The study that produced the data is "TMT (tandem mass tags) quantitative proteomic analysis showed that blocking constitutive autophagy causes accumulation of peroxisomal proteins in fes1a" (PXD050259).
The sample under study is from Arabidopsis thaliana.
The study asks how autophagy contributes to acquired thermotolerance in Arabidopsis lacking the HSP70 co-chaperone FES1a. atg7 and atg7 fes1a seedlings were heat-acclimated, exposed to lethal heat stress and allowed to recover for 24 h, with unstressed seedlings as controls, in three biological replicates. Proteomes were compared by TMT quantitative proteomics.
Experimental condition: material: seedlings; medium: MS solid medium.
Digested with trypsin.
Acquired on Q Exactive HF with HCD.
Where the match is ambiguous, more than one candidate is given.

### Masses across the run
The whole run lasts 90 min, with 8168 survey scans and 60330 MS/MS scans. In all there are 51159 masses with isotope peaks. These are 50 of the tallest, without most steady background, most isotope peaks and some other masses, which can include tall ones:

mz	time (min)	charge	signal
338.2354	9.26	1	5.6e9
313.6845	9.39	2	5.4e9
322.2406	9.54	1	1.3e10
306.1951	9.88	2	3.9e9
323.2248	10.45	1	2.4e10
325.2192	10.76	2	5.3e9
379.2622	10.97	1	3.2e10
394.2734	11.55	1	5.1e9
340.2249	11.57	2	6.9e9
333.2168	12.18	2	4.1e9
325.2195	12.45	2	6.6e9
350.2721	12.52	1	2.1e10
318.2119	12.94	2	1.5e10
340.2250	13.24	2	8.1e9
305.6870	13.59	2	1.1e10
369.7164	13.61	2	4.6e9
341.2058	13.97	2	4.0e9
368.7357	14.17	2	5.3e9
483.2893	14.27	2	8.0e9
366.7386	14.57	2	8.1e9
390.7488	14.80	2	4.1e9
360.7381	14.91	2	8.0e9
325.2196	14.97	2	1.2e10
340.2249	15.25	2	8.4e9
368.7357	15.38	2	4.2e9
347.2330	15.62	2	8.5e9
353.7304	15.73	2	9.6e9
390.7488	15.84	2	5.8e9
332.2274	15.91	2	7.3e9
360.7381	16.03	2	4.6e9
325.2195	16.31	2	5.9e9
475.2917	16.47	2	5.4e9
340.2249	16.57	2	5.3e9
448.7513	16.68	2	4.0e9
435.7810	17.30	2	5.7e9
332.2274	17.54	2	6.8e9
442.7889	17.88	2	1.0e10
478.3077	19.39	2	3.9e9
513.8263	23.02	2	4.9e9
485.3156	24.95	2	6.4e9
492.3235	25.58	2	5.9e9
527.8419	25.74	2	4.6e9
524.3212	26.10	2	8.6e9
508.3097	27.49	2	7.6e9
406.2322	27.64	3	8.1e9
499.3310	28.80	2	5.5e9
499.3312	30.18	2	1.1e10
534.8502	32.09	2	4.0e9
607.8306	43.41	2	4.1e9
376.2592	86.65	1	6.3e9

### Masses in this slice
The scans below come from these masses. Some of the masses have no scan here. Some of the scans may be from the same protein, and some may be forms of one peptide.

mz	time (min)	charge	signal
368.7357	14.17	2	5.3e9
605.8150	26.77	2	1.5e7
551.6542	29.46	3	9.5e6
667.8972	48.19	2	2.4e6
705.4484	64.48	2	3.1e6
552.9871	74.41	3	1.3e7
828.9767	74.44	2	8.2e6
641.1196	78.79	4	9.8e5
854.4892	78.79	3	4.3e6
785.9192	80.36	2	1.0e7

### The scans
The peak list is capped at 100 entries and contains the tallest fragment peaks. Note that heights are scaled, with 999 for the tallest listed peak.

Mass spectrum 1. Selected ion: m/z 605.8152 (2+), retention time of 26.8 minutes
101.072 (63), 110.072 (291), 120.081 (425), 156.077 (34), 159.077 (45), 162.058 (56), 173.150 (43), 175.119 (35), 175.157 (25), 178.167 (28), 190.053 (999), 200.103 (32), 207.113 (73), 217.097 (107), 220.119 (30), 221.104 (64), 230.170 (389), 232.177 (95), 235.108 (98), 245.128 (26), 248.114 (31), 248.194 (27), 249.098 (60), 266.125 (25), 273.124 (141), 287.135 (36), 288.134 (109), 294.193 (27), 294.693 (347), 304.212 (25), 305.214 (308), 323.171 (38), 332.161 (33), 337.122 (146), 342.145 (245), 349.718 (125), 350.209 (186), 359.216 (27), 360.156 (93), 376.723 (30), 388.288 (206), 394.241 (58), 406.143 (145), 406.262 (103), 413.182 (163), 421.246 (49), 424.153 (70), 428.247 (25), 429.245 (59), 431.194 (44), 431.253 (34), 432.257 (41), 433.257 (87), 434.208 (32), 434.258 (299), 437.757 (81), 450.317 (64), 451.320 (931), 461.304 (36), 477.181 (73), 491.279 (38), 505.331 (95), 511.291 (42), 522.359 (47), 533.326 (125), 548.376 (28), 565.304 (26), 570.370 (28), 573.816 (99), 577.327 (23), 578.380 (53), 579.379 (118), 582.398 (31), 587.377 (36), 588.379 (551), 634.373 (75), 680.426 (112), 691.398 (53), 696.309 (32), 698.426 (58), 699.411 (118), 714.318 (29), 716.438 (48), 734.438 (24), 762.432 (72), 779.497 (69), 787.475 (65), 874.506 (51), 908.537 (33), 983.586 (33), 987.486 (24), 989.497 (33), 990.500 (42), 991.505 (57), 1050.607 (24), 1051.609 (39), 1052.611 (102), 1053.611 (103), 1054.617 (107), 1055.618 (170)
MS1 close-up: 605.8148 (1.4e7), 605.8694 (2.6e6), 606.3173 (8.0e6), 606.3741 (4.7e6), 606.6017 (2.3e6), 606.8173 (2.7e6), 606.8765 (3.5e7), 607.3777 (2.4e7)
Ion assignments: [(451.320, "y1"), (588.379, "y2"), (716.438, "y3"), (787.475, "y4"), (394.241, "y4^2"), (874.506, "y5"), (437.757, "y5^2"), (511.291, "y6^2"), (190.053, "b1"), (337.122, "b2"), (424.153, "b3"), (570.370, "y2-18"), (698.426, "y3-18"), (699.411, "y3-17"), (429.245, "y5-17^2"), (273.124, "b2-64"), (360.156, "b3-64"), (406.143, "b3-18"), (431.194, "b4-64"), (477.181, "b4-18"), (696.309, "b6-64"), (162.058, "a1"), (573.816, "precursor-64^2"), (287.135, "internal SAQ"), (101.072, "immonium Q"), (110.072, "immonium H"), (120.081, "immonium F"), (305.214, "cleaved tag")]
Shortlist:
1. (ac)-M(ox)FSAQHK(tmtpro)	99%

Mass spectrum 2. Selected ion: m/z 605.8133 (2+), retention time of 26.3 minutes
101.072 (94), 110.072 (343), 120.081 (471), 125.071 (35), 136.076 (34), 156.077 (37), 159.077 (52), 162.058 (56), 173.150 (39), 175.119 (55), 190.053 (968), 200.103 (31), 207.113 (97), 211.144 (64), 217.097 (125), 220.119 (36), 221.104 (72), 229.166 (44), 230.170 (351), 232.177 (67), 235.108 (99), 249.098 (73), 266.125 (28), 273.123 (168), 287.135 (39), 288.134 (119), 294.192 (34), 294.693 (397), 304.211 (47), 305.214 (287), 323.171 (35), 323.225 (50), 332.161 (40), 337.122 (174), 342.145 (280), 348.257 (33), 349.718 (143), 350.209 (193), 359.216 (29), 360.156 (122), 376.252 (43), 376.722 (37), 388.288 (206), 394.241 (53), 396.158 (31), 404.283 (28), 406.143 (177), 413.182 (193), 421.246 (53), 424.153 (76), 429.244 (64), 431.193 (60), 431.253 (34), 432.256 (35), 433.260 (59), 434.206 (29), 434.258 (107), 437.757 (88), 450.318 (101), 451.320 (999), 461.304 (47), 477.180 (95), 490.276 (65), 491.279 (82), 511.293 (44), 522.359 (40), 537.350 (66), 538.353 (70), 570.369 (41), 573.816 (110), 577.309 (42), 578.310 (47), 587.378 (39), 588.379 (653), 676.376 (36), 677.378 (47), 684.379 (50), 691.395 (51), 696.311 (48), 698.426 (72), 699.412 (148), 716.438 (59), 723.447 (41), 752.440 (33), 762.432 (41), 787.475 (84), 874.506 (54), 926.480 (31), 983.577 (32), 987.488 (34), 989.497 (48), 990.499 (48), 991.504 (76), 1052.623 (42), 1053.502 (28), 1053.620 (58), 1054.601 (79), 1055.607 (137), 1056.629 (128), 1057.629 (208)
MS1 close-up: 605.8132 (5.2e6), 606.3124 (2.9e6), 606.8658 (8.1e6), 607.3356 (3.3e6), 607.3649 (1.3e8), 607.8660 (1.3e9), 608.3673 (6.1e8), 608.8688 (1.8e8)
Same precursor as scan 1. Recurring here: scan 1's y1, y2, y3, y4, y4^2, y5, y5^2 and y6^2.
Ion assignments: [(451.320, "y1"), (588.379, "y2"), (716.438, "y3"), (787.475, "y4"), (394.241, "y4^2"), (874.506, "y5"), (437.757, "y5^2"), (511.293, "y6^2"), (190.053, "b1"), (337.122, "b2"), (424.153, "b3"), (570.369, "y2-18"), (698.426, "y3-18"), (699.412, "y3-17"), (429.244, "y5-17^2"), (273.123, "b2-64"), (360.156, "b3-64"), (406.143, "b3-18"), (431.193, "b4-64"), (477.180, "b4-18"), (696.311, "b6-64"), (162.058, "a1"), (396.158, "a3"), (573.816, "precursor-64^2"), (159.077, "internal SA"), (200.103, "internal AQ"), (207.113, "internal FS-28"), (217.097, "internal FS-18"), (235.108, "internal FS"), (266.125, "internal QH"), (287.135, "internal SAQ"), (434.206, "internal FSAQ"), (101.072, "immonium Q"), (110.072, "immonium H"), (120.081, "immonium F"), (305.214, "cleaved tag")]
Shortlist:
1. (ac)-M(ox)FSAQHK(tmtpro)	99%

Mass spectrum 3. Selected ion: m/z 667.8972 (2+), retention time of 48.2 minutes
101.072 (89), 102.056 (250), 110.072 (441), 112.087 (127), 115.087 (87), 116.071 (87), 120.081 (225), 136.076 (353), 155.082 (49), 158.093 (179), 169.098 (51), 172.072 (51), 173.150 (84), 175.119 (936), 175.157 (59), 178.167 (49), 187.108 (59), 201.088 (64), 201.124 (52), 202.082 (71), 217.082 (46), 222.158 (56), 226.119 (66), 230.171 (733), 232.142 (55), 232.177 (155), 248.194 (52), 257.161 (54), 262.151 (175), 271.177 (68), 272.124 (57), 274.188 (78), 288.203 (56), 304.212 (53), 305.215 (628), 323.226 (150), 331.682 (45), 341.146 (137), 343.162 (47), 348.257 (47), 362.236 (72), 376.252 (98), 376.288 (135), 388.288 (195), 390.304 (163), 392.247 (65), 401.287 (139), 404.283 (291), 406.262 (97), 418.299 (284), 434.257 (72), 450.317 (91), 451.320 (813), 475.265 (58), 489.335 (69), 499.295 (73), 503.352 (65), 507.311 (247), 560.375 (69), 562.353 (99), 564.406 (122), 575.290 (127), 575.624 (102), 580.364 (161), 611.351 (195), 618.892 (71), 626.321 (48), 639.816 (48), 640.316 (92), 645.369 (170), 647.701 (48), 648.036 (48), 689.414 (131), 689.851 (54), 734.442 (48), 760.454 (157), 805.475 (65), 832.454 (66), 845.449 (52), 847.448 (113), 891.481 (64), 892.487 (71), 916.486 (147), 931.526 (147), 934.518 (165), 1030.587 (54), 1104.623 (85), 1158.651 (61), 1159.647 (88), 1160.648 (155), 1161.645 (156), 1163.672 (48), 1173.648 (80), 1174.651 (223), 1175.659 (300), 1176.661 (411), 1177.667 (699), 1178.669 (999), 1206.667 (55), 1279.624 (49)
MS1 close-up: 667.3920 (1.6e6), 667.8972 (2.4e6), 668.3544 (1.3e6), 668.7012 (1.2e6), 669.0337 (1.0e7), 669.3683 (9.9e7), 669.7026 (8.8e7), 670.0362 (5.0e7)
Ion assignments: [(175.119, "y1"), (288.203, "y2"), (401.287, "y3"), (832.454, "y8"), (931.526, "y9"), (404.283, "b1"), (503.352, "b2"), (734.442, "b5"), (805.475, "b6"), (934.518, "b7"), (158.093, "y1-17"), (271.177, "y2-17"), (376.288, "a1"), (102.056, "immonium E"), (112.087, "immonium R-17"), (305.215, "cleaved tag")]
Shortlist:
1. (tmtpro)-VVSGSAEIIR	90%

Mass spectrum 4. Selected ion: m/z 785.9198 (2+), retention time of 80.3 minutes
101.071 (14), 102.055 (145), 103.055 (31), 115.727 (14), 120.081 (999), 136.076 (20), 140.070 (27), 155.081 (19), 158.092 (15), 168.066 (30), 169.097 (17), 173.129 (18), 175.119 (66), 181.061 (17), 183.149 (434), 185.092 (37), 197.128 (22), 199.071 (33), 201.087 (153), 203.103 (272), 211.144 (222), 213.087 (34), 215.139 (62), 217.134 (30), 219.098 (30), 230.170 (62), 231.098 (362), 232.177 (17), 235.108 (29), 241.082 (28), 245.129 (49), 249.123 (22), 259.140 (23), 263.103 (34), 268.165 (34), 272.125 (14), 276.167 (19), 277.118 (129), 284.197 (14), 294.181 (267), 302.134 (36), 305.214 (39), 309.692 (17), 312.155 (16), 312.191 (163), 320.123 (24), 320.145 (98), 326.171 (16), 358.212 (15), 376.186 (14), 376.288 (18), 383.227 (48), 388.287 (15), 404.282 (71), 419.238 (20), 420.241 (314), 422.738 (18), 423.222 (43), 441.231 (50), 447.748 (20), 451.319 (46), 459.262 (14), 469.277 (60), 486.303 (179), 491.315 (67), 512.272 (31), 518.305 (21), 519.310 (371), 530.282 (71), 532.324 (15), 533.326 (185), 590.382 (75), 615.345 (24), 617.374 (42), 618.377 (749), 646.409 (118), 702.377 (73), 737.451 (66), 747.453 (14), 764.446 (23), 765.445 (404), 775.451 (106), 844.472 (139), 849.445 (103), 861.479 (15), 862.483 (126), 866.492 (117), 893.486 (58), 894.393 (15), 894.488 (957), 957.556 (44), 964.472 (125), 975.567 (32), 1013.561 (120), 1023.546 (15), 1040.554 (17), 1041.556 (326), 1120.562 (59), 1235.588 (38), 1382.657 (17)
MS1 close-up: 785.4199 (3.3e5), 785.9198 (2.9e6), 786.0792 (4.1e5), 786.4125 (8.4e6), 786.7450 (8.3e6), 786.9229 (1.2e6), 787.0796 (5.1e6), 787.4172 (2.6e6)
Ion assignments: [(219.098, "y2"), (320.145, "y3"), (530.282, "y5"), (420.241, "b1"), (519.310, "b2"), (618.377, "b3"), (765.445, "b4"), (894.488, "b5"), (1041.556, "b6"), (201.087, "y2-18"), (302.134, "y3-18"), (512.272, "y5-18"), (1023.546, "b6-18"), (491.315, "a2"), (590.382, "a3"), (737.451, "a4"), (866.492, "a5"), (1013.561, "a6"), (183.149, "internal PI-28"), (197.128, "internal IT-18"), (203.103, "internal TE-28"), (211.144, "internal PI"), (213.087, "internal TE-18"), (215.139, "internal IT"), (217.134, "internal FP-28"), (231.098, "internal TE"), (245.129, "internal FP"), (249.123, "internal FE-28"), (277.118, "internal FE"), (294.181, "internal PIT-18"), (312.191, "internal PIT"), (358.212, "internal FPI"), (376.186, "internal VFE"), (441.231, "internal PITE"), (459.262, "internal FPIT"), (102.055, "immonium E"), (120.081, "immonium F"), (305.214, "cleaved tag")]
Shortlist:
1. (tmtpro)-DVVFEFPITEA	99%
Apparently also in the isolation window: (tmtpro)-VEIESLFDGVDFSEPLTR, charge 3, m/z 786.41; its peaks: y1 175.119, y2 276.167, y4 486.303, b2 533.326, y5 615.345, b3 646.409, y6 702.377, b4 775.451, y7 849.445, b5 862.483, y8 964.472, b6 975.567, y10 1120.562, y11 1235.588, y12 1382.657

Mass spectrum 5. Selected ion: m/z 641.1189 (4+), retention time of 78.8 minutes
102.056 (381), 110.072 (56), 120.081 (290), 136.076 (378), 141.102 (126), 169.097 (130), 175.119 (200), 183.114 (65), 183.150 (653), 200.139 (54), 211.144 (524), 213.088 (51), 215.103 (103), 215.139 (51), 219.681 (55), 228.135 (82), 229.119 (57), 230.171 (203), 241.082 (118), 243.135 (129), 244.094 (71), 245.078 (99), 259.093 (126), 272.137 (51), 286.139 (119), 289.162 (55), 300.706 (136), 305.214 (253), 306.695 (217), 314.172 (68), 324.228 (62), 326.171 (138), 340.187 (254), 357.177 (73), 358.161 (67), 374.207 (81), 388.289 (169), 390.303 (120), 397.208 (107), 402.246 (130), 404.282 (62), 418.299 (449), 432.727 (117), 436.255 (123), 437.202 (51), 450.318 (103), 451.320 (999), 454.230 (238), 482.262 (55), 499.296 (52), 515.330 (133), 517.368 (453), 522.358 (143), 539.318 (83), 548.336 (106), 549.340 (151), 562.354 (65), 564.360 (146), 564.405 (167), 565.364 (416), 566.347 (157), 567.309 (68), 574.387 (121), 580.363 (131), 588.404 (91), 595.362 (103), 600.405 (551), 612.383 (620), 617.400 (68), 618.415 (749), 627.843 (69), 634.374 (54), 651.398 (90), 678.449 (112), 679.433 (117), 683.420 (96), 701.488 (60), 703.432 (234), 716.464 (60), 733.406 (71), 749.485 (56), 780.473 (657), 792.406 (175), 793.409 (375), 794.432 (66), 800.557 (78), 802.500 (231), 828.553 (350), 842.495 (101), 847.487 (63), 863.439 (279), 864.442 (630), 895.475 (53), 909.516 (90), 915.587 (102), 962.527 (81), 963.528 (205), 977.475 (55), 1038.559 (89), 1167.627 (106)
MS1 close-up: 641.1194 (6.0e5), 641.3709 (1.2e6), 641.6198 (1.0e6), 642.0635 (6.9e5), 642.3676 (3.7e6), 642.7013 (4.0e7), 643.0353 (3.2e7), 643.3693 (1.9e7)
Ion assignments: [(175.119, "y1"), (289.162, "y2"), (402.246, "y3"), (515.330, "y4"), (612.383, "y5"), (306.695, "y5^2"), (683.420, "y6"), (780.473, "y7"), (909.516, "y8"), (1038.559, "y9"), (418.299, "b1"), (517.368, "b2"), (618.415, "b3"), (828.553, "b5"), (272.137, "y2-17"), (595.362, "y5-17"), (963.528, "y17-18^2"), (600.405, "b3-18"), (390.303, "a1"), (800.557, "a5"), (324.228, "internal IPL"), (340.187, "internal PLE"), (357.177, "internal LEN"), (454.230, "internal PLEN"), (102.056, "immonium E"), (305.214, "cleaved tag")]
Shortlist:
1. (tmtpro)-LVTPIPLENLEEEPAPLLNR	99%

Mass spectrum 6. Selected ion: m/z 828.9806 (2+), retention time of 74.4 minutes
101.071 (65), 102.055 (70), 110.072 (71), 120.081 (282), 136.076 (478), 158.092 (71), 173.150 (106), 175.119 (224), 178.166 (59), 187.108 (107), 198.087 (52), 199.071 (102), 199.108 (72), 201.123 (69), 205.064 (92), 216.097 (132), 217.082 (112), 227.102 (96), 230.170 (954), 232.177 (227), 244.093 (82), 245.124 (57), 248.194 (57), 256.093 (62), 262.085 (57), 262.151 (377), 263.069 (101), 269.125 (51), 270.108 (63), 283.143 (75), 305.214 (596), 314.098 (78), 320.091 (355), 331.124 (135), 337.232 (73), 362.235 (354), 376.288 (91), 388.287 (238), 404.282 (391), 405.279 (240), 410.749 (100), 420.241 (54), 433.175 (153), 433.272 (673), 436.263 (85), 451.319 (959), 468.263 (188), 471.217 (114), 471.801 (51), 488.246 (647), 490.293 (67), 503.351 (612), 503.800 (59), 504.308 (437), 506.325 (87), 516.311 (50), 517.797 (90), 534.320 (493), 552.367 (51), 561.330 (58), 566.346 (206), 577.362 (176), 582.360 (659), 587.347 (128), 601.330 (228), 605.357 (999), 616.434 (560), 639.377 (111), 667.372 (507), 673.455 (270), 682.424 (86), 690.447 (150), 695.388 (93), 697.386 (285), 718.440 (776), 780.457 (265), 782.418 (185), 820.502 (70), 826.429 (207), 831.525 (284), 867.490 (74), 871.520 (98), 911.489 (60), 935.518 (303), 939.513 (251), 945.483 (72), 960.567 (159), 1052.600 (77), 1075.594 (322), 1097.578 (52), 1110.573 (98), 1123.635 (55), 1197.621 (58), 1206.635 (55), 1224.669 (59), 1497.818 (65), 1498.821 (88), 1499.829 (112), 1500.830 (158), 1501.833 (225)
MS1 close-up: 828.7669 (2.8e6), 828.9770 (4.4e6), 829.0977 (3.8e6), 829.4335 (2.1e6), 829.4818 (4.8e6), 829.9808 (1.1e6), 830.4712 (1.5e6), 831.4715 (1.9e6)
Ion assignments: [(451.319, "y1"), (582.360, "y2"), (697.386, "y3"), (826.429, "y4"), (939.513, "y5"), (1052.600, "y6"), (1123.635, "y7"), (362.235, "b1"), (433.272, "b2"), (534.320, "b3"), (605.357, "b4"), (718.440, "b5"), (831.525, "b6"), (960.567, "b7"), (1075.594, "b8"), (1206.635, "b9"), (517.797, "y6-18^2"), (516.311, "b3-18"), (587.347, "b4-18"), (405.279, "a2"), (506.325, "a3"), (577.362, "a4"), (690.447, "a5"), (102.055, "immonium E"), (305.214, "cleaved tag")]
Shortlist:
1. (tmtpro)-GATAILEDMK(tmtpro)	99%

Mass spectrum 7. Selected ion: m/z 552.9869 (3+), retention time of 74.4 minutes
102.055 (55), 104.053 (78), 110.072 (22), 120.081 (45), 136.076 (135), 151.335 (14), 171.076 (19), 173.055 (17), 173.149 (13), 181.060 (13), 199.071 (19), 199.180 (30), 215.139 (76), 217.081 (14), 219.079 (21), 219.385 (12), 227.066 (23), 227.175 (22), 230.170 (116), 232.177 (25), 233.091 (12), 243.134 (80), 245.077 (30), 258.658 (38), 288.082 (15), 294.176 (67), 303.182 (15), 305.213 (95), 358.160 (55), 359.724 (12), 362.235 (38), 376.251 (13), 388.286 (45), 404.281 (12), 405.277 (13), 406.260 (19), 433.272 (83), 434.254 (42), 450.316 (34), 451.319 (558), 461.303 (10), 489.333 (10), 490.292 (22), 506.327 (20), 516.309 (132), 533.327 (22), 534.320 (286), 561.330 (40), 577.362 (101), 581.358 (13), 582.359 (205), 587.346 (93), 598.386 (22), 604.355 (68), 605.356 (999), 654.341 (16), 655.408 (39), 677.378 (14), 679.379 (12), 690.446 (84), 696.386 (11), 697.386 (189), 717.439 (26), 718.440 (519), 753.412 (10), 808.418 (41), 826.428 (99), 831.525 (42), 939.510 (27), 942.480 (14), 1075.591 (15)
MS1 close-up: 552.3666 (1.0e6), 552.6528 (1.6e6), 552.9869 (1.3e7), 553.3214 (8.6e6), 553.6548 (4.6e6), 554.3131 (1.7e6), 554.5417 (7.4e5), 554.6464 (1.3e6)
Same neutral mass as scan 6, at another charge and at about the same time. Shared peaks include scan 6's b5, b6, b8, y1, y2, y3, y4 and y5.
Ion assignments: [(451.319, "y1"), (582.359, "y2"), (697.386, "y3"), (826.428, "y4"), (939.510, "y5"), (362.235, "b1"), (433.272, "b2"), (534.320, "b3"), (605.356, "b4"), (718.440, "b5"), (831.525, "b6"), (1075.591, "b8"), (679.379, "y3-18"), (808.418, "y4-18"), (516.309, "b3-18"), (587.346, "b4-18"), (405.277, "a2"), (506.327, "a3"), (577.362, "a4"), (690.446, "a5"), (199.180, "internal IL-28"), (215.139, "internal LE-28"), (217.081, "internal ED-28"), (227.066, "internal ED-18"), (227.175, "internal IL"), (243.134, "internal LE"), (245.077, "internal ED"), (358.160, "internal LED"), (102.055, "immonium E"), (104.053, "immonium M"), (305.213, "cleaved tag")]
Shortlist:
1. (tmtpro)-GATAILEDMK(tmtpro)	99%

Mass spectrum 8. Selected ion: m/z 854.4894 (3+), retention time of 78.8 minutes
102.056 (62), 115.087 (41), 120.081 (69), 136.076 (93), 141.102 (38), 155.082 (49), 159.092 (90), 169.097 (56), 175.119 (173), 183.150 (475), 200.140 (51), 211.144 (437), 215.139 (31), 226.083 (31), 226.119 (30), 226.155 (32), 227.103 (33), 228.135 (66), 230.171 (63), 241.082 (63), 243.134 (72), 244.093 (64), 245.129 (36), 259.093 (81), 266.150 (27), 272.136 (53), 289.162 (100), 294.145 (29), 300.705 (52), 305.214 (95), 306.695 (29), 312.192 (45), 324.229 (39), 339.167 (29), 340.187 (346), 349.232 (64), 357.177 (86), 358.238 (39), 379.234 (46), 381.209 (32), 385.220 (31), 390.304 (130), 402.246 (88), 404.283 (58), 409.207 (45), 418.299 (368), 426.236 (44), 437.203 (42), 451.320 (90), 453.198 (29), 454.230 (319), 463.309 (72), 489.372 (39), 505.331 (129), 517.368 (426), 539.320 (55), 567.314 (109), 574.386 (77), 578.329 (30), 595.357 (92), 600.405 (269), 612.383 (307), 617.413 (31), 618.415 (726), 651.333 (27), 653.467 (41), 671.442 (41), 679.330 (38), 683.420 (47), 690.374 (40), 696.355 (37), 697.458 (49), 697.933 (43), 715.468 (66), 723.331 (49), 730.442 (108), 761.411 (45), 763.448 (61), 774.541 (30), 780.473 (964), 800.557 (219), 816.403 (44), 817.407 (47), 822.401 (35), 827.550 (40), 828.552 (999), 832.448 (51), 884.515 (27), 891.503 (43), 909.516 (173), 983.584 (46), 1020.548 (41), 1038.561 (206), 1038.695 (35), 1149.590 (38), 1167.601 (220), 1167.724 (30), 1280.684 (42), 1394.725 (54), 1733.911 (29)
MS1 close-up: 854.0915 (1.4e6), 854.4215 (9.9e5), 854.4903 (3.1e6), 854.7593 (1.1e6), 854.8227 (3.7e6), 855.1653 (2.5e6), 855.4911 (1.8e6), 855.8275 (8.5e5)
Same neutral mass as scan 5, in a different charge state and at about the same time. Shared peaks include scan 5's y2, y3, y5, y5^2, y6, y7, y8 and y9.
Ion assignments: [(175.119, "y1"), (289.162, "y2"), (402.246, "y3"), (612.383, "y5"), (306.695, "y5^2"), (683.420, "y6"), (780.473, "y7"), (909.516, "y8"), (1038.561, "y9"), (1167.601, "y10"), (1280.684, "y11"), (1394.725, "y12"), (1733.911, "y15"), (418.299, "b1"), (517.368, "b2"), (618.415, "b3"), (715.468, "b4"), (828.552, "b5"), (1038.695, "b7"), (1167.724, "b8"), (272.136, "y2-17"), (385.220, "y3-17"), (595.357, "y5-17"), (763.448, "y7-17"), (891.503, "y8-18"), (1020.548, "y9-18"), (1149.590, "y10-18"), (600.405, "b3-18"), (697.458, "b4-18"), (390.304, "a1"), (489.372, "a2"), (800.557, "a5"), (141.102, "internal PA-28"), (169.097, "internal PA"), (183.150, "internal PI-28"), (200.140, "internal NL-28"), (211.144, "internal PI"), (215.139, "internal LE-28"), (226.083, "internal EN-18"), (227.103, "internal EP"), (228.135, "internal NL"), (241.082, "internal EE-18"), (243.134, "internal LE"), (244.093, "internal EN"), (259.093, "internal EE"), (266.150, "internal PAP"), (312.192, "internal TPI"), (324.229, "internal IPL"), (339.167, "internal LEN-18"), (340.187, "internal PLE"), (357.177, "internal LEN"), (379.234, "internal PAPL"), (454.230, "internal PLEN"), (567.314, "internal PLENL"), (696.355, "internal PLENLE"), (102.056, "immonium E"), (305.214, "cleaved tag")]
Shortlist:
1. (tmtpro)-LVTPIPLENLEEEPAPLLNR	99%
Apparently also in the isolation window: (tmtpro)-AAEGGAAVEEYDYLPFFYSR, charge 3, m/z 853.75; its peaks: b5 690.374, b6 761.411, y6 816.403, b7 832.448

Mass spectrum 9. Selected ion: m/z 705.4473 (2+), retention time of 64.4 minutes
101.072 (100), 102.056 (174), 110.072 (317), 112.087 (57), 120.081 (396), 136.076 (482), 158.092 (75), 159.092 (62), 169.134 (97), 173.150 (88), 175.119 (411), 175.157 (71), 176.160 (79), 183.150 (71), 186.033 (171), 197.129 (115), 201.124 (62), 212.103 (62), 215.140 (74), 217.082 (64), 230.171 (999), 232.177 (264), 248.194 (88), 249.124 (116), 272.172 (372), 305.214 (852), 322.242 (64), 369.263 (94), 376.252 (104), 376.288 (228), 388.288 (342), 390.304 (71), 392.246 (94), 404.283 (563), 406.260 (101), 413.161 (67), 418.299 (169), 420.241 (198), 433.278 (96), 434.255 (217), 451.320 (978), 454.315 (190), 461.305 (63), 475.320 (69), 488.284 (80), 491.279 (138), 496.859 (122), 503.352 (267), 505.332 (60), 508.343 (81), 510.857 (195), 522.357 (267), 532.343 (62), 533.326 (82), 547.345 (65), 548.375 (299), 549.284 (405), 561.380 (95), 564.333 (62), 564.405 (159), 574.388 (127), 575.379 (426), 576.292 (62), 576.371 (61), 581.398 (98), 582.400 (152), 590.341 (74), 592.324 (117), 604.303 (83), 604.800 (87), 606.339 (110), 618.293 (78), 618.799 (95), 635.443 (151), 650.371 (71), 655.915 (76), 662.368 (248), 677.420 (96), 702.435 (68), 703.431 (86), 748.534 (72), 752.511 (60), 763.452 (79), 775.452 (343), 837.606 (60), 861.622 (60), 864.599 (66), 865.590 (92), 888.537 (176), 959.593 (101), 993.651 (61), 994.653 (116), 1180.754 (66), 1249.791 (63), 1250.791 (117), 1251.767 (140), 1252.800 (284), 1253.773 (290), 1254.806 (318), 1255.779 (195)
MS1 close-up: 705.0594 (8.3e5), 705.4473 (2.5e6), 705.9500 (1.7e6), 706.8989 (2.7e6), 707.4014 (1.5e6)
Ion assignments: [(451.320, "y1"), (522.357, "y2"), (635.443, "y3"), (420.241, "b1"), (549.284, "b2"), (662.368, "b3"), (775.452, "b4"), (888.537, "b5"), (505.332, "y2-17"), (392.246, "a1"), (102.056, "immonium E"), (305.214, "cleaved tag")]
Shortlist:
1. (tmtpro)-DELLIAK(tmtpro)	70%

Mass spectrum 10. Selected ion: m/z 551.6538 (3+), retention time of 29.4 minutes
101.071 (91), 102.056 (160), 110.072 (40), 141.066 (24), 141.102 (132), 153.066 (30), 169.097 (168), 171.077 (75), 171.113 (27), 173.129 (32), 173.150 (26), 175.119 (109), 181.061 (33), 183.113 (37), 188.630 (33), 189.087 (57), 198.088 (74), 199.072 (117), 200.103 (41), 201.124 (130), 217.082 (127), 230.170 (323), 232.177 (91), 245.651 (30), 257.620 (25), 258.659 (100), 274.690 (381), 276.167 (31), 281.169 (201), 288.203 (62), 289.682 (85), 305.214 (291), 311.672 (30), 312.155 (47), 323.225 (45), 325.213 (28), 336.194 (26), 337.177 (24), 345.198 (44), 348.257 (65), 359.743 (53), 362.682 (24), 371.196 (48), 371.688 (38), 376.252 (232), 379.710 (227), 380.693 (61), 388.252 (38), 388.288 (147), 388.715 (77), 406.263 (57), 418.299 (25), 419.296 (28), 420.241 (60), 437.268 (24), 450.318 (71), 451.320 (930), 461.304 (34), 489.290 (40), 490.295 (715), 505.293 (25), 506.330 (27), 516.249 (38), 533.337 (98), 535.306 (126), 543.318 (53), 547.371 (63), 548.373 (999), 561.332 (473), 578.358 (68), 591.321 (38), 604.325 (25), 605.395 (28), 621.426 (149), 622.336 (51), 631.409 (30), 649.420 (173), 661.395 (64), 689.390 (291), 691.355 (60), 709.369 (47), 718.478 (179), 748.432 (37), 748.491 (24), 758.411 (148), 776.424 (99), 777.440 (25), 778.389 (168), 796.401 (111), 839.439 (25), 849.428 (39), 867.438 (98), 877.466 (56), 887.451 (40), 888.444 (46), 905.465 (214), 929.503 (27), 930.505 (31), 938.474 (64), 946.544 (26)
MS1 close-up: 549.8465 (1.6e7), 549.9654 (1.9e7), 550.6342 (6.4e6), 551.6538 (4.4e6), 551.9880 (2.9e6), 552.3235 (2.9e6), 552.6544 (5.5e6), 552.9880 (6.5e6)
Ion assignments: [(451.320, "y1"), (548.373, "y2"), (274.690, "y2^2"), (649.420, "y3"), (325.213, "y3^2"), (748.491, "y4"), (376.252, "b1"), (490.295, "b2"), (561.332, "b3"), (689.390, "b4"), (776.424, "b5"), (905.465, "b6"), (631.409, "y3-18"), (543.318, "b3-18"), (758.411, "b5-18"), (887.451, "b6-18"), (888.444, "b6-17"), (348.257, "a1"), (533.337, "a3"), (661.395, "a4"), (748.432, "a5"), (877.466, "a6"), (173.129, "internal VT-28"), (183.113, "internal VT-18"), (189.087, "internal SE-28"), (199.072, "internal SE-18"), (200.103, "internal AQ"), (201.124, "internal VT"), (217.082, "internal SE"), (101.071, "immonium Q"), (102.056, "immonium E"), (305.214, "cleaved tag")]
Shortlist:
1. (tmtpro)-ANAQSEVTPK(tmtpro)	99%
Apparently also in the isolation window: (tmtpro)-TESSSAAPAVK(tmtpro), charge 3, m/z 552.65; its peaks: b2 535.306, y3 621.426, b3 622.336, b4 709.369, y4 718.478, b5 796.401, b6 867.438, b7 938.474

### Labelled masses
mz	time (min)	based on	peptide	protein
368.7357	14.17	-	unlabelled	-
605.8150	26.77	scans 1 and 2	(ac)-M(ox)FSAQHK(tmtpro)	RPS7A
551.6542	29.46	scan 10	(tmtpro)-ANAQSEVTPK(tmtpro)	Glutamate decarboxylase (A0A7G2ER20)
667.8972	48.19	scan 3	(tmtpro)-VVSGSAEIIR	SPD1
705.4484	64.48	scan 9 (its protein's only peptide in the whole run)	(tmtpro)-DELLIAK(tmtpro) (uncertain)	Zinc finger FYVE domain protein, putative (DUF1666) (A0A1P8AWD6), if the peptide is right (rests on one peptide)
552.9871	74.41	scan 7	(tmtpro)-GATAILEDMK(tmtpro)	Glutamate decarboxylase (A0A7G2ER20)
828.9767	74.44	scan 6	(tmtpro)-GATAILEDMK(tmtpro)	Glutamate decarboxylase (A0A7G2ER20)
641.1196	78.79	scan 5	(tmtpro)-LVTPIPLENLEEEPAPLLNR	SPD1
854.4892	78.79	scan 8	(tmtpro)-LVTPIPLENLEEEPAPLLNR	SPD1
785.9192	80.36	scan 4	(tmtpro)-DVVFEFPITEA	RPS7A

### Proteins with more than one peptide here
- Scans 1, 2 and 4: 2 peptides of Small ribosomal subunit protein eS7z (RPS7A, Q9C514). These scans cover residues 1-7 and 181-191 of its 191 residues.
- Scans 3, 5 and 8: 2 peptides of Protein SEEDLING PLASTID DEVELOPMENT 1 (SPD1, F4J3R7). These scans cover residues 198-207 and 420-439 of its 684 residues.
- Scans 6, 7 and 10: 2 peptides of Glutamate decarboxylase (AT9943_LOCUS11328, A0A7G2ER20). These scans cover residues 437-446 and 490-499 of its 1102 residues.